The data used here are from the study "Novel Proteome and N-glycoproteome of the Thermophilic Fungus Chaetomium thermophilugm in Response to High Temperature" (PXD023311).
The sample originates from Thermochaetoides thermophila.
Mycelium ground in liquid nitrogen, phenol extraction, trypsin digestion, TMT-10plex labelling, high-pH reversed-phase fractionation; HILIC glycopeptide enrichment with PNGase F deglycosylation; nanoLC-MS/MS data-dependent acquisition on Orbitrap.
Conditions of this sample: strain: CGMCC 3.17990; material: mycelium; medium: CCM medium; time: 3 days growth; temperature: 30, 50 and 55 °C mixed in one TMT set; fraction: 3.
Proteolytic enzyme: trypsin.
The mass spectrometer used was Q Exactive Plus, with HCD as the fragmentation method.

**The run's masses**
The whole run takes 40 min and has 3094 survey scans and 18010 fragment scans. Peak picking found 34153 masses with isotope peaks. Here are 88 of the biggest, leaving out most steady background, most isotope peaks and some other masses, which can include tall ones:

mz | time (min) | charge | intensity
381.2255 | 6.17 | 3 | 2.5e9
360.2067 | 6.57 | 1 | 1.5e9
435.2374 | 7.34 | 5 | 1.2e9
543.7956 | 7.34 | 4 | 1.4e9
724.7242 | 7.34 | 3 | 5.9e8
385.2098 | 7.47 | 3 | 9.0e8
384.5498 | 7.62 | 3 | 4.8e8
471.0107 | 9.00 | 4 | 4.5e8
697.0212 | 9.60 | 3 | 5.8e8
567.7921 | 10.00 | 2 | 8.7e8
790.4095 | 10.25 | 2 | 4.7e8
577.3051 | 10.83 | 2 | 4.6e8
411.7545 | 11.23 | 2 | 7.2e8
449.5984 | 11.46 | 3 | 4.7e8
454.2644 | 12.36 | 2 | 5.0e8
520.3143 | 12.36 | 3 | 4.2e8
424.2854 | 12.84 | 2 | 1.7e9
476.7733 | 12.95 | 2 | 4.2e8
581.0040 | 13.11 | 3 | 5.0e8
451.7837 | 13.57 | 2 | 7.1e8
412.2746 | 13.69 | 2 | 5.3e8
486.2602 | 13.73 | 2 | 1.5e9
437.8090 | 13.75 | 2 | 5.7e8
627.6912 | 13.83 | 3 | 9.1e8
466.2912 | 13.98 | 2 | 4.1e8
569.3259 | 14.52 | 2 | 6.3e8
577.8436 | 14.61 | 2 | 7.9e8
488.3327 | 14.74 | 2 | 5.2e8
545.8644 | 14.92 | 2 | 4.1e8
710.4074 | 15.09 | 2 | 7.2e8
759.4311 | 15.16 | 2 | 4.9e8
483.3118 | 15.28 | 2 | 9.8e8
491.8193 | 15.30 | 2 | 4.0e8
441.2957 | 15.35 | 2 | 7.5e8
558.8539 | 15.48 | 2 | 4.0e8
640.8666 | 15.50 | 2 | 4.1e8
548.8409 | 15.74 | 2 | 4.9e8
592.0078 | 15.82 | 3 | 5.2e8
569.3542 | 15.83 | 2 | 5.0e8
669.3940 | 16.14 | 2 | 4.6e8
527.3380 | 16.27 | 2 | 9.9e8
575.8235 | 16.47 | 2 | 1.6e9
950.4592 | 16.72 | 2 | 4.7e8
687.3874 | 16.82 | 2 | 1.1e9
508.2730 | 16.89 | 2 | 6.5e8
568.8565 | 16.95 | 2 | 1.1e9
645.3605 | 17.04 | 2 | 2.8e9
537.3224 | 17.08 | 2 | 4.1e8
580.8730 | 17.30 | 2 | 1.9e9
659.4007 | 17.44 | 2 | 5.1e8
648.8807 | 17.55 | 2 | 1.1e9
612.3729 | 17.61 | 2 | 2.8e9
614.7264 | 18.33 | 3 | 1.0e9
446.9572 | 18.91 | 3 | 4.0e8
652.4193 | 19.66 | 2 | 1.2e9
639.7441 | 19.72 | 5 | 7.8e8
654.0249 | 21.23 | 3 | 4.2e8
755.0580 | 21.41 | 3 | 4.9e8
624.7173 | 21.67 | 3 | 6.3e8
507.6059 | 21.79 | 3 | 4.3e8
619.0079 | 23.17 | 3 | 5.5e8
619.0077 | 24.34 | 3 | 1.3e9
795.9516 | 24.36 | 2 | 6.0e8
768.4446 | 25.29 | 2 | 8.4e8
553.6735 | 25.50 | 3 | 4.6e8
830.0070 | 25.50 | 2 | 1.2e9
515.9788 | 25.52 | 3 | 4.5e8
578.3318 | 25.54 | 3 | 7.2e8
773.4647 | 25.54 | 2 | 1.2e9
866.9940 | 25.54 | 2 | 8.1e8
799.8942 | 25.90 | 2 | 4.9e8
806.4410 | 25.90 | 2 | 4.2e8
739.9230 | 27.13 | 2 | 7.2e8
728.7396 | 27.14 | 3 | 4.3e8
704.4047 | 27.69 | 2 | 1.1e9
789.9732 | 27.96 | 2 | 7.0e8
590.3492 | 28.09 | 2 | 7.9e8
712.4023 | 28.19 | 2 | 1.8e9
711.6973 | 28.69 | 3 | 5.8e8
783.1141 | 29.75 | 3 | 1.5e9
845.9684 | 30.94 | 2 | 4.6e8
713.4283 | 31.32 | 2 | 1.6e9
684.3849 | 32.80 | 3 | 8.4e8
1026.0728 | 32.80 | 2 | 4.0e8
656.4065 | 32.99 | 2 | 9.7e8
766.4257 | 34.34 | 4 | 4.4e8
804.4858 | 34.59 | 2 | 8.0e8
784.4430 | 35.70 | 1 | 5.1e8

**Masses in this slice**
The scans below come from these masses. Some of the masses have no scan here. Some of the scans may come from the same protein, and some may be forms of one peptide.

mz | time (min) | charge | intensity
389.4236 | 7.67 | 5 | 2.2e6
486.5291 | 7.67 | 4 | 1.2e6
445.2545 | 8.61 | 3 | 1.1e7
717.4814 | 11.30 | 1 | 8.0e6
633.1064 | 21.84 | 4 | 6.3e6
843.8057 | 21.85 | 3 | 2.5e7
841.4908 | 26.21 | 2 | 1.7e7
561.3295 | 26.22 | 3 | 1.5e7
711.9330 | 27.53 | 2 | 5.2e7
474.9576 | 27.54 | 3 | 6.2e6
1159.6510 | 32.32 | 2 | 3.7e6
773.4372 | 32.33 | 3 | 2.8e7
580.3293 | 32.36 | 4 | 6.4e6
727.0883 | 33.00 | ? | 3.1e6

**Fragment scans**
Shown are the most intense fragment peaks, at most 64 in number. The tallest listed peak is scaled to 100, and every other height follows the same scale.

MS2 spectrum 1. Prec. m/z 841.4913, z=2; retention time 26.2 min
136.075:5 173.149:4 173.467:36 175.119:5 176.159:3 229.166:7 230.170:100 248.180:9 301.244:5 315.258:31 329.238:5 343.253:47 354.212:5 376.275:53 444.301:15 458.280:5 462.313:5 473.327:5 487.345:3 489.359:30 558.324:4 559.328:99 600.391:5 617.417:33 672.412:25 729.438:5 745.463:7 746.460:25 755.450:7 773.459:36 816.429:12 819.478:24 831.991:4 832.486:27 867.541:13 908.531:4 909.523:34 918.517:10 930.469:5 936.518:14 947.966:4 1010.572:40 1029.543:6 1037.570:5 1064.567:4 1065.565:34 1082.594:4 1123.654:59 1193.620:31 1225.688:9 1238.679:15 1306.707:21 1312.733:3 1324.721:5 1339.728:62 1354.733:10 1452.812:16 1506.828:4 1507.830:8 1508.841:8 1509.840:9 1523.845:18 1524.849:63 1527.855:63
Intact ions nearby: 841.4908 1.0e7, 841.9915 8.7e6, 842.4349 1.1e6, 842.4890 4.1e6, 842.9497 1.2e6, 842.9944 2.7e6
Match: (+229.16)-ITDLTYEQLK(+229.16), 0.99
Protein: Presequence protease, mitochondrial (CTHT_0066280, G0SGG8, Chaetomium thermophilum)
Peak identities: 136.075 = imm(Y) | 230.170 = cleaved tag | 315.258 = a1 | 343.253 = b1 | 376.275 = y1 | 444.301 = b2 | 489.359 = y2 | 559.328 = b3 | 600.391 = y3-17 | 617.417 = y3 | 672.412 = b4 | 729.438 = y4-17 | 745.463 = a5 | 746.460 = y4 | 755.450 = b5-18 | 773.459 = b5 | 832.486 = prec-18^2 | 908.531 = a6 | 909.523 = y5 | 918.517 = b6-18 | 936.518 = b6 | 1010.572 = y6 | 1037.570 = a7 | 1065.565 = b7 | 1123.654 = y7 | 1193.620 = b8 | 1238.679 = y8 | 1306.707 = b9 | 1339.728 = y9
Apparently also in the isolation window: (+229.16)-VEGSVDNVIGLPVR/2 at m/z 841.99, with 175.119 = y1 | 458.280 = b2 | 816.429 = b6 | 867.541 = y8 | 930.469 = b7 | 1029.543 = b8 | 1225.688 = y12 | 1312.733 = b11 | 1354.733 = y13 | 1508.841 = b13

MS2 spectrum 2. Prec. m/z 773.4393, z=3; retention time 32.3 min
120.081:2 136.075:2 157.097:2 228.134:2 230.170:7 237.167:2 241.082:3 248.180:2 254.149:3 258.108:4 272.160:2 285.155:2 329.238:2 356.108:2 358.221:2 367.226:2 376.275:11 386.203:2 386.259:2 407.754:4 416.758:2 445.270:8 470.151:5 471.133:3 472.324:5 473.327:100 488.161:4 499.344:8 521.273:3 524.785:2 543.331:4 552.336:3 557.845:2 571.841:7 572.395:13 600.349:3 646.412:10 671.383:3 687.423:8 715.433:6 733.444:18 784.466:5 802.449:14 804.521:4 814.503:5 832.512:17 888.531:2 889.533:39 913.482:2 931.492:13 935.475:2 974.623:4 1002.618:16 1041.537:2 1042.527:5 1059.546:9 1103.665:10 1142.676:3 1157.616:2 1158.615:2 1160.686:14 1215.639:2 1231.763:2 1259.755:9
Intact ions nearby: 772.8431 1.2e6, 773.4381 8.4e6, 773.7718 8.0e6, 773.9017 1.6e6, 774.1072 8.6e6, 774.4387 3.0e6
Match: (+229.16)-VGIFSVGLTGVQEDDVPK(+229.16), 0.99
Protein: Presequence protease, mitochondrial (CTHT_0066280, G0SGG8, Chaetomium thermophilum)
Peak identities: 120.081 = imm(F) | 157.097 = VG internal | 228.134 = VQ internal | 230.170 = cleaved tag | 237.167 = y2^2 | 254.149 = GLT-18 internal | 258.108 = QE internal | 272.160 = GLT internal | 285.155 = GVQ internal | 329.238 = b1 | 376.275 = y1 | 386.203 = TGVQ internal | 386.259 = b2 | 473.327 = y2 | 488.161 = QEDD internal | 499.344 = b3 | 521.273 = y7-18^2 | 572.395 = y3 | 646.412 = b4 | 687.423 = y4 | 715.433 = b5-18 | 733.444 = b5 | 802.449 = y5 | 804.521 = a6 | 814.503 = b6-18 | 832.512 = b6 | 889.533 = b7 | 913.482 = y6-18 | 931.492 = y6 | 974.623 = a8 | 1002.618 = b8 | 1041.537 = y7-18 | 1042.527 = y7-17 | 1059.546 = y7 | 1103.665 = b9 | 1142.676 = b10-18 | 1158.615 = y8 | 1160.686 = b10 | 1215.639 = y9 | 1231.763 = a11 | 1259.755 = b11

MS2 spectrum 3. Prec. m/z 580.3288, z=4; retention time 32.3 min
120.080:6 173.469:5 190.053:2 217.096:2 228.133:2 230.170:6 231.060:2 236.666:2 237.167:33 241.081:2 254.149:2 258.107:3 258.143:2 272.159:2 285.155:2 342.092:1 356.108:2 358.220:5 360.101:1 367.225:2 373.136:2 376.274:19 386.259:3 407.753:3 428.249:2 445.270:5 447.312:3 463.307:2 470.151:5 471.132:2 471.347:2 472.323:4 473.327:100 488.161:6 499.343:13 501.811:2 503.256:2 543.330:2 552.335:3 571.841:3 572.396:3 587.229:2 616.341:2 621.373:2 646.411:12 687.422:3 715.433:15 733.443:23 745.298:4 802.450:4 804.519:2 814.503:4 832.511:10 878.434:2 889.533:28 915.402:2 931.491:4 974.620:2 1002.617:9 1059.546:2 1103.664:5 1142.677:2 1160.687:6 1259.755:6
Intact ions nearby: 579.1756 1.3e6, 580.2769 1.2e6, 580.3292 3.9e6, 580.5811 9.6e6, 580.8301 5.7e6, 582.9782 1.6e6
The same neutral mass as scan 2, at another charge and at about the same time. Recurring here: that scan's y1, y2, y2^2, y3, y4, y5, y6 and y7.
Match: (+229.16)-VGIFSVGLTGVQEDDVPK(+229.16), 0.99
Protein: Presequence protease, mitochondrial (CTHT_0066280, G0SGG8, Chaetomium thermophilum)
Peak identities: 120.080 = imm(F) | 228.133 = VQ internal | 230.170 = cleaved tag | 231.060 = DD internal | 237.167 = y2^2 | 254.149 = GLT-18 internal | 258.107 = QE internal | 258.143 = TGV internal | 272.159 = GLT internal | 285.155 = GVQ internal | 342.092 = EDD-18 internal | 360.101 = EDD internal | 373.136 = QED internal | 376.274 = y1 | 386.259 = b2 | 471.347 = a3 | 473.327 = y2 | 488.161 = QEDD internal | 499.343 = b3 | 572.396 = y3 | 646.411 = b4 | 687.422 = y4 | 715.433 = b5-18 | 733.443 = b5 | 802.450 = y5 | 804.519 = a6 | 814.503 = b6-18 | 832.511 = b6 | 889.533 = b7 | 931.491 = y6 | 974.620 = a8 | 1002.617 = b8 | 1059.546 = y7 | 1103.664 = b9 | 1142.677 = b10-18 | 1160.687 = b10 | 1259.755 = b11

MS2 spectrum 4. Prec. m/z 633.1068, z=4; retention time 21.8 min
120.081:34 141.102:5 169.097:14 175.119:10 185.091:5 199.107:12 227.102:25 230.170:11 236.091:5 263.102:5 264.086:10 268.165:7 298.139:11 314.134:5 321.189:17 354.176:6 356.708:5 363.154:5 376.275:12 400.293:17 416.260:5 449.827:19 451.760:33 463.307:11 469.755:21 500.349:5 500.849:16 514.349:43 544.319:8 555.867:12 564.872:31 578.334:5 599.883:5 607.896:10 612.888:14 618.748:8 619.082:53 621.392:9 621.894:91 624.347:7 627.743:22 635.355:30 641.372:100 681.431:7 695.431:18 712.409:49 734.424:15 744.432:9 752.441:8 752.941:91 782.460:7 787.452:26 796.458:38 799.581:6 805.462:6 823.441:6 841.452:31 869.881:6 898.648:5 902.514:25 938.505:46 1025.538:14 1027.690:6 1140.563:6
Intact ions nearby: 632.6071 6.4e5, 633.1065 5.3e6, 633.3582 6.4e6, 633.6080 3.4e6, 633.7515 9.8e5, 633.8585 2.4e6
Match: (+229.16)-K(+229.16)LVVETNFDSPEAPQQIR, 0.99
Protein: Presequence protease, mitochondrial (CTHT_0066280, G0SGG8, Chaetomium thermophilum)
Peak identities: 120.081 = imm(F) | 141.102 = AP-28 internal | 169.097 = AP internal | 175.119 = y1 | 185.091 = SP internal | 199.107 = PE-28 internal | 227.102 = PE internal | 230.170 = cleaved tag | 263.102 = FD internal | 298.139 = PEA internal | 314.134 = SPE internal | 321.189 = y5^2 | 354.176 = PQQ internal | 356.708 = y6^2 | 400.293 = b3^2 | 416.260 = y3 | 449.827 = b4^2 | 469.755 = y8^2 | 514.349 = b5^2 | 544.319 = y4 | 555.867 = b6-18^2 | 564.872 = b6^2 | 612.888 = b7-18^2 | 621.894 = b7^2 | 624.347 = y5-17 | 641.372 = y5 | 695.431 = b8^2 | 712.409 = y6 | 744.432 = b9-17^2 | 752.941 = b9^2 | 787.452 = b10-18^2 | 796.458 = b10^2 | 799.581 = b3 | 823.441 = y7-18 | 841.452 = y7 | 898.648 = b4 | 938.505 = y8 | 1025.538 = y9 | 1027.690 = b5 | 1140.563 = y10

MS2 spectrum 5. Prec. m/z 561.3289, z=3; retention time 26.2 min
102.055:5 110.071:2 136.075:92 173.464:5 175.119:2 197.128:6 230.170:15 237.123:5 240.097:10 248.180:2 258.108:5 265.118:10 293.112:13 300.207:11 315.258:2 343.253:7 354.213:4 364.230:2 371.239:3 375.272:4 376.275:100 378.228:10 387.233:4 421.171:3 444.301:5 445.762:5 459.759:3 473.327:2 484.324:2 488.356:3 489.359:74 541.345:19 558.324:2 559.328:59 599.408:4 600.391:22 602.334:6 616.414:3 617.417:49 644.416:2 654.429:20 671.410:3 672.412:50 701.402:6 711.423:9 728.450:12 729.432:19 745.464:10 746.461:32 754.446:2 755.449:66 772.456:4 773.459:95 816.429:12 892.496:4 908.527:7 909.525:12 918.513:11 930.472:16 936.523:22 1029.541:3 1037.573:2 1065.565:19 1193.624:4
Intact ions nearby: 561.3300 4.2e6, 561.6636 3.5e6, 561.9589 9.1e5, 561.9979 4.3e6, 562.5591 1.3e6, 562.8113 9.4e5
Same neutral mass as scan 1, at another charge and at about the same time. The peaks in common include scan 1's b6, b7, b8, y1, y2, y3, y4 and y5.
Match: (+229.16)-ITDLTYEQLK(+229.16), 0.99
Protein: Presequence protease, mitochondrial (CTHT_0066280, G0SGG8, Chaetomium thermophilum)
Peak identities: 102.055 = imm(E) | 136.075 = imm(Y) | 230.170 = cleaved tag | 237.123 = TY-28 internal | 240.097 = EQ-18 internal | 258.108 = EQ internal | 265.118 = TY internal | 293.112 = YE internal | 315.258 = a1 | 343.253 = b1 | 376.275 = y1 | 421.171 = YEQ internal | 444.301 = b2 | 489.359 = y2 | 559.328 = b3 | 599.408 = y3-18 | 600.391 = y3-17 | 617.417 = y3 | 644.416 = a4 | 672.412 = b4 | 728.450 = y4-18 | 729.432 = y4-17 | 745.464 = a5 | 746.461 = y4 | 755.449 = b5-18 | 773.459 = b5 | 892.496 = y5-17 | 908.527 = a6 | 909.525 = y5 | 918.513 = b6-18 | 936.523 = b6 | 1037.573 = a7 | 1065.565 = b7 | 1193.624 = b8
Apparently also in the isolation window: (+229.16)-VEGSVDNVIGLPVR/3 at m/z 561.66, with 175.119 = y1 | 371.239 = y3 | 484.324 = y4 | 541.345 = y5 | 602.334 = b4 | 654.429 = y6 | 701.402 = b5 | 816.429 = b6 | 930.472 = b7 | 1029.541 = b8

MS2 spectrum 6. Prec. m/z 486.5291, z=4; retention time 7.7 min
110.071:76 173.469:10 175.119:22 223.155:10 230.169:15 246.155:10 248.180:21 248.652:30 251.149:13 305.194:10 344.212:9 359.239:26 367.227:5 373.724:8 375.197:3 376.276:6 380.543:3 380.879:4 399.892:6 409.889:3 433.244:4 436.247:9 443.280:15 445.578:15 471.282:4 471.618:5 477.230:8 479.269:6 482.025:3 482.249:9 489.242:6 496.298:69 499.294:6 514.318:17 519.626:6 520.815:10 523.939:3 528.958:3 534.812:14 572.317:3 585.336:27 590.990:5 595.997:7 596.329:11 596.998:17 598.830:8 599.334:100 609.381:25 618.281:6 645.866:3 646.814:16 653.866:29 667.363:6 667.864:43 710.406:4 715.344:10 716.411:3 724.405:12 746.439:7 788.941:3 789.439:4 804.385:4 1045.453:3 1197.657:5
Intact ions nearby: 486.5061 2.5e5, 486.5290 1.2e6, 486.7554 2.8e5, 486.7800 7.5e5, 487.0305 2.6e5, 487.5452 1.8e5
Match: (+229.16)-HDK(+229.16)TGAEHLHIAR, 0.99
Protein: Presequence protease, mitochondrial (CTHT_0066280, G0SGG8, Chaetomium thermophilum)
Peak identities: 110.071 = imm(H) | 175.119 = y1 | 223.155 = HL-28 internal | 230.169 = cleaved tag | 246.155 = y2 | 248.652 = y4^2 | 251.149 = HL internal | 305.194 = y5^2 | 359.239 = y3 | 367.227 = b1 | 373.724 = y6^2 | 399.892 = b7^3 | 445.578 = b8^3 | 479.269 = y4-17 | 482.025 = prec-18^4 | 496.298 = y4 | 499.294 = b5^2 | 528.958 = b10^3 | 534.812 = b6^2 | 599.334 = b7^2 | 609.381 = y5 | 667.864 = b8^2 | 724.405 = b9^2 | 746.439 = y6 | 788.941 = y12^2 | 789.439 = y12^2 isotope | 1197.657 = b7

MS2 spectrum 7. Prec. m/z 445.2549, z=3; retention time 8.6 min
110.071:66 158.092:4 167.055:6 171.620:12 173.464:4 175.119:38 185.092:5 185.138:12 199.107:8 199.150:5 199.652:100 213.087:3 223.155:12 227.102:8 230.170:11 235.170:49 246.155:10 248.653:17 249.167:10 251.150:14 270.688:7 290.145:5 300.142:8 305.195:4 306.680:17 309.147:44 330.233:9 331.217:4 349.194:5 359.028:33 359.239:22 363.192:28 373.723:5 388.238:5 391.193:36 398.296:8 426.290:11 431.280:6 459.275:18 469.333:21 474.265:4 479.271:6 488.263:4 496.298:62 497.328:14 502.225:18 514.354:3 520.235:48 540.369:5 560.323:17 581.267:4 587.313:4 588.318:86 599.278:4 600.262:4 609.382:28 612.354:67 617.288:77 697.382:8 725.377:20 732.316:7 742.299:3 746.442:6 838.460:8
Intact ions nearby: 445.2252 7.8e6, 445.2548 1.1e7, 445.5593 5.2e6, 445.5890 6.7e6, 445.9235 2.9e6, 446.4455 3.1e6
Compared with scan 6, the neutral mass is about 609.34 Da lighter. Shared peaks include scan 6's y2, y3, y4, y4^2, y5, y5^2, y6 and y6^2. Shifted by that mass, divided by the ion's charge: that scan's b7 to 588.318 (b4 here), b8^2 to 363.192 (b5^2 here).
Match: (+229.16)-TGAEHLHIAR, 0.99
Protein: Presequence protease, mitochondrial (CTHT_0066280, G0SGG8, Chaetomium thermophilum)
Peak identities: 110.071 = imm(H) | 158.092 = y1-17 | 175.119 = y1 | 230.170 = cleaved tag | 246.155 = y2 | 248.653 = y4^2 | 305.195 = y5^2 | 331.217 = b1 | 359.239 = y3 | 363.192 = b5^2 | 373.723 = y6^2 | 388.238 = b2 | 431.280 = a3 | 459.275 = b3 | 479.271 = y4-17 | 488.263 = b7^2 | 496.298 = y4 | 560.323 = a4 | 588.318 = b4 | 609.382 = y5 | 697.382 = a5 | 725.377 = b5 | 746.442 = y6 | 838.460 = b6

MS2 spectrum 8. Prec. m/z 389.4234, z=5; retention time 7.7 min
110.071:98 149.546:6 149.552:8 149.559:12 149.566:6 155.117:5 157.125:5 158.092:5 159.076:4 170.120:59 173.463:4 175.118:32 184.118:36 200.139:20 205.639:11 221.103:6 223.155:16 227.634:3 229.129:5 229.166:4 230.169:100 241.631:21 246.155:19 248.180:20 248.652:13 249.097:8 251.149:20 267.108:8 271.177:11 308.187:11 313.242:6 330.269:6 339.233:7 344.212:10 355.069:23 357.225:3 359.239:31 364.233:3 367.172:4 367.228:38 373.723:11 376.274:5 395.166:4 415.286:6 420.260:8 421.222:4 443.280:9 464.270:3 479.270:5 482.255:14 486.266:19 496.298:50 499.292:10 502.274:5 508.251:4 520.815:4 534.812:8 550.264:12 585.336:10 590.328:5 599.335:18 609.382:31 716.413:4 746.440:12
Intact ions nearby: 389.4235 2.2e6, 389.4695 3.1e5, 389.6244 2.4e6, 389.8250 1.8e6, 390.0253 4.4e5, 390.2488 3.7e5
Same neutral mass as scan 6, at another charge and at about the same time. Shared peaks include scan 6's y1, y2, y3, y4, y4^2, y5, y6 and y6^2.
Match: (+229.16)-HDK(+229.16)TGAEHLHIAR, 0.99
Protein: Presequence protease, mitochondrial (CTHT_0066280, G0SGG8, Chaetomium thermophilum)
Peak identities: 110.071 = imm(H) | 158.092 = y1-17 | 159.076 = TG internal | 175.118 = y1 | 184.118 = b1^2 | 223.155 = HL-28 internal | 229.129 = y2-17 | 230.169 = cleaved tag | 241.631 = b2^2 | 246.155 = y2 | 248.652 = y4^2 | 249.097 = EH-18 internal | 251.149 = HL internal | 267.108 = EH internal | 339.233 = a1 | 359.239 = y3 | 364.233 = LHI internal | 367.228 = b1 | 373.723 = y6^2 | 395.166 = GAEH internal | 420.260 = b3^2 | 479.270 = y4-17 | 482.255 = b2 | 496.298 = y4 | 499.292 = b5^2 | 502.274 = y9^2 | 534.812 = b6^2 | 590.328 = b12^3 | 599.335 = b7^2 | 609.382 = y5 | 746.440 = y6

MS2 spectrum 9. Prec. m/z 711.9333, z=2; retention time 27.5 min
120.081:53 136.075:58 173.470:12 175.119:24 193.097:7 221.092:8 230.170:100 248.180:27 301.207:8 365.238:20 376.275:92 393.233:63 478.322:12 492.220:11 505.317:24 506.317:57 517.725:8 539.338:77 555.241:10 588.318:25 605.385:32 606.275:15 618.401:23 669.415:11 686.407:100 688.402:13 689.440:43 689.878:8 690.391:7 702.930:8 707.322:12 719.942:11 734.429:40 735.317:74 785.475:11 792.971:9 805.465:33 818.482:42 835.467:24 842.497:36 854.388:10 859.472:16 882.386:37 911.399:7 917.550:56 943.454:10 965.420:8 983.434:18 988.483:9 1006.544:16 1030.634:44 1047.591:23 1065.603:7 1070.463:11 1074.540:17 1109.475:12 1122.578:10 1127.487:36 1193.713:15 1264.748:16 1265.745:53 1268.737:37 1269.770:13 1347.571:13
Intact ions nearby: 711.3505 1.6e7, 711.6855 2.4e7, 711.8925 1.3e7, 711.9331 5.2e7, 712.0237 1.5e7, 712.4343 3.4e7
Match: (+229.16)-YIVEALEK(+229.16), 0.99
Protein: Presequence protease, mitochondrial (CTHT_0066280, G0SGG8, Chaetomium thermophilum)
Peak identities: 136.075 = imm(Y) | 230.170 = cleaved tag | 365.238 = a1 | 376.275 = y1 | 393.233 = b1 | 478.322 = a2 | 505.317 = y2 | 506.317 = b2 | 605.385 = b3 | 618.401 = y3 | 689.440 = y4 | 702.930 = prec-18^2 | 734.429 = b4 | 805.465 = b5 | 818.482 = y5 | 917.550 = y6 | 1030.634 = y7 | 1047.591 = b7
Apparently also in the isolation window: (+229.16)-ATADLTGFLER/2 at m/z 711.89, with 175.119 = y1 | 588.318 = b4 | 835.467 = y7 | 859.472 = b7 | 1006.544 = b8 | 1122.578 = y10

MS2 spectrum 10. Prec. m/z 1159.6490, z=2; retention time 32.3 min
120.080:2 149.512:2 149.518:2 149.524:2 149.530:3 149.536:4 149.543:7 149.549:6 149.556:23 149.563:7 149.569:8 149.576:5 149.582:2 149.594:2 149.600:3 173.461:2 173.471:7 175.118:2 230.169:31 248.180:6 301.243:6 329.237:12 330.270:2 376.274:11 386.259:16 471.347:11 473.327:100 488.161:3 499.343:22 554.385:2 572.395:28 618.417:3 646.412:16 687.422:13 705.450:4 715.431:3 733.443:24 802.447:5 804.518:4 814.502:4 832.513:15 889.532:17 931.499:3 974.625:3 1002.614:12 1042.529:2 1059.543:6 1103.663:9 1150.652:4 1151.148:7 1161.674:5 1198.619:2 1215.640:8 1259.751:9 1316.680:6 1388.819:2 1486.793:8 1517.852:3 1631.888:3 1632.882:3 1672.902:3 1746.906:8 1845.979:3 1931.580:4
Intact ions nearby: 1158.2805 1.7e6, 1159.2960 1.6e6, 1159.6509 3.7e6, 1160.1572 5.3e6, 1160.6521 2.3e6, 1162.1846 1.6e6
The same neutral mass as scan 3, in a different charge state and at about the same time. Shared peaks include that scan's b11, y1, y2, y3, y4, y5, y6 and y7.
Match: (+229.16)-VGIFSVGLTGVQEDDVPK(+229.16), 0.99
Protein: Presequence protease, mitochondrial (CTHT_0066280, G0SGG8, Chaetomium thermophilum)
Peak identities: 120.080 = imm(F) | 230.169 = cleaved tag | 301.243 = a1 | 329.237 = b1 | 376.274 = y1 | 386.259 = b2 | 471.347 = a3 | 473.327 = y2 | 488.161 = QEDD internal | 499.343 = b3 | 554.385 = y3-18 | 572.395 = y3 | 618.417 = a4 | 646.412 = b4 | 687.422 = y4 | 705.450 = a5 | 715.431 = b5-18 | 733.443 = b5 | 802.447 = y5 | 804.518 = a6 | 814.502 = b6-18 | 832.513 = b6 | 889.532 = b7 | 931.499 = y6 | 974.625 = a8 | 1002.614 = b8 | 1042.529 = y7-17 | 1059.543 = y7 | 1103.663 = b9 | 1150.652 = prec-18^2 | 1151.148 = prec-17^2 | 1198.619 = y9-17 | 1215.640 = y9 | 1259.751 = b11 | 1316.680 = y10 | 1486.793 = y12 | 1631.888 = b14 | 1632.882 = b14 isotope | 1672.902 = y14 | 1746.906 = b15 | 1845.979 = b16

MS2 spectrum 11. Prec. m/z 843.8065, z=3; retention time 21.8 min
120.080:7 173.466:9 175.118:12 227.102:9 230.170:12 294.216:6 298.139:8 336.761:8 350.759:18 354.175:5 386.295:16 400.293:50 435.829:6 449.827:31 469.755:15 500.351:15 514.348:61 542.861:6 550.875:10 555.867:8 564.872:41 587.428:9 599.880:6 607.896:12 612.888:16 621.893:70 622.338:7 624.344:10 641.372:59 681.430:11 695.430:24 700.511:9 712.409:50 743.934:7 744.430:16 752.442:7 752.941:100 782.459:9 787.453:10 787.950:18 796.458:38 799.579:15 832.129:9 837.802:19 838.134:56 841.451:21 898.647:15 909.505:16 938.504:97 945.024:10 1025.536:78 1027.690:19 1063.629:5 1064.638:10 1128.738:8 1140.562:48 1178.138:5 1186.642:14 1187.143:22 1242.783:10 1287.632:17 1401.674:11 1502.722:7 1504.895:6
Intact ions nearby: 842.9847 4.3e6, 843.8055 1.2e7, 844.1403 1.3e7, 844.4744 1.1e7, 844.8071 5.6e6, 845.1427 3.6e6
The same neutral mass as scan 4, in a different charge state and at about the same time. Shared peaks include scan 4's y1, y5, y6, y7, y8, y8^2, y9 and y10.
Match: (+229.16)-K(+229.16)LVVETNFDSPEAPQQIR, 0.99
Protein: Presequence protease, mitochondrial (CTHT_0066280, G0SGG8, Chaetomium thermophilum)
Peak identities: 120.080 = imm(F) | 175.118 = y1 | 227.102 = PE internal | 230.170 = cleaved tag | 294.216 = b1^2 | 298.139 = PEA internal | 350.759 = b2^2 | 354.175 = PQQ internal | 400.293 = b3^2 | 449.827 = b4^2 | 469.755 = y8^2 | 514.348 = b5^2 | 555.867 = b6-18^2 | 564.872 = b6^2 | 587.428 = b1 | 612.888 = b7-18^2 | 621.893 = b7^2 | 624.344 = y5-17 | 641.372 = y5 | 695.430 = b8^2 | 700.511 = b2 | 712.409 = y6 | 743.934 = b9-18^2 | 744.430 = b9-17^2 | 752.941 = b9^2 | 787.453 = b10-18^2 | 787.950 = b10-17^2 | 796.458 = b10^2 | 799.579 = b3 | 837.802 = prec-18^3 | 838.134 = prec-17^3 | 841.451 = y7 | 898.647 = b4 | 909.505 = b12^2 | 938.504 = y8 | 945.024 = b13^2 | 1025.536 = y9 | 1027.690 = b5 | 1128.738 = b6 | 1140.562 = y10 | 1242.783 = b7 | 1287.632 = y11 | 1401.674 = y12 | 1502.722 = y13

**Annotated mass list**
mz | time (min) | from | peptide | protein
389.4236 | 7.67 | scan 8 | (+229.16)-HDK(+229.16)TGAEHLHIAR | Presequence protease, mitochondrial (G0SGG8)
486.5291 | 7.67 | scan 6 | (+229.16)-HDK(+229.16)TGAEHLHIAR | Presequence protease, mitochondrial (G0SGG8)
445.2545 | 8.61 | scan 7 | (+229.16)-TGAEHLHIAR | Presequence protease, mitochondrial (G0SGG8)
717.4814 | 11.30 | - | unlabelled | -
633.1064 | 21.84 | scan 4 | (+229.16)-K(+229.16)LVVETNFDSPEAPQQIR | Presequence protease, mitochondrial (G0SGG8)
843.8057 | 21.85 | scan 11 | (+229.16)-K(+229.16)LVVETNFDSPEAPQQIR | Presequence protease, mitochondrial (G0SGG8)
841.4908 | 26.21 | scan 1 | (+229.16)-ITDLTYEQLK(+229.16) | Presequence protease, mitochondrial (G0SGG8)
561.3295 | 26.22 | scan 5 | (+229.16)-ITDLTYEQLK(+229.16) | Presequence protease, mitochondrial (G0SGG8)
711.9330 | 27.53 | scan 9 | (+229.16)-YIVEALEK(+229.16) | Presequence protease, mitochondrial (G0SGG8)
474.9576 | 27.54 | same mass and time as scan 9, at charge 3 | (+229.16)-YIVEALEK(+229.16) | Presequence protease, mitochondrial (G0SGG8)
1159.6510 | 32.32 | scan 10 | (+229.16)-VGIFSVGLTGVQEDDVPK(+229.16) | Presequence protease, mitochondrial (G0SGG8)
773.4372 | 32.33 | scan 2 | (+229.16)-VGIFSVGLTGVQEDDVPK(+229.16) | Presequence protease, mitochondrial (G0SGG8)
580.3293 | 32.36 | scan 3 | (+229.16)-VGIFSVGLTGVQEDDVPK(+229.16) | Presequence protease, mitochondrial (G0SGG8)
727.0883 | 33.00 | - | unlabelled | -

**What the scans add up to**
- Scans 1, 2, 3, 4, 5, 6, 7, 8, 9, 10 and 11: 6 peptides of Presequence protease, mitochondrial (CTHT_0066280, G0SGG8, Chaetomium thermophilum). These scans cover residues 49-61, 228-237, 371-388, 676-693 and 973-980 of its 1011 residues.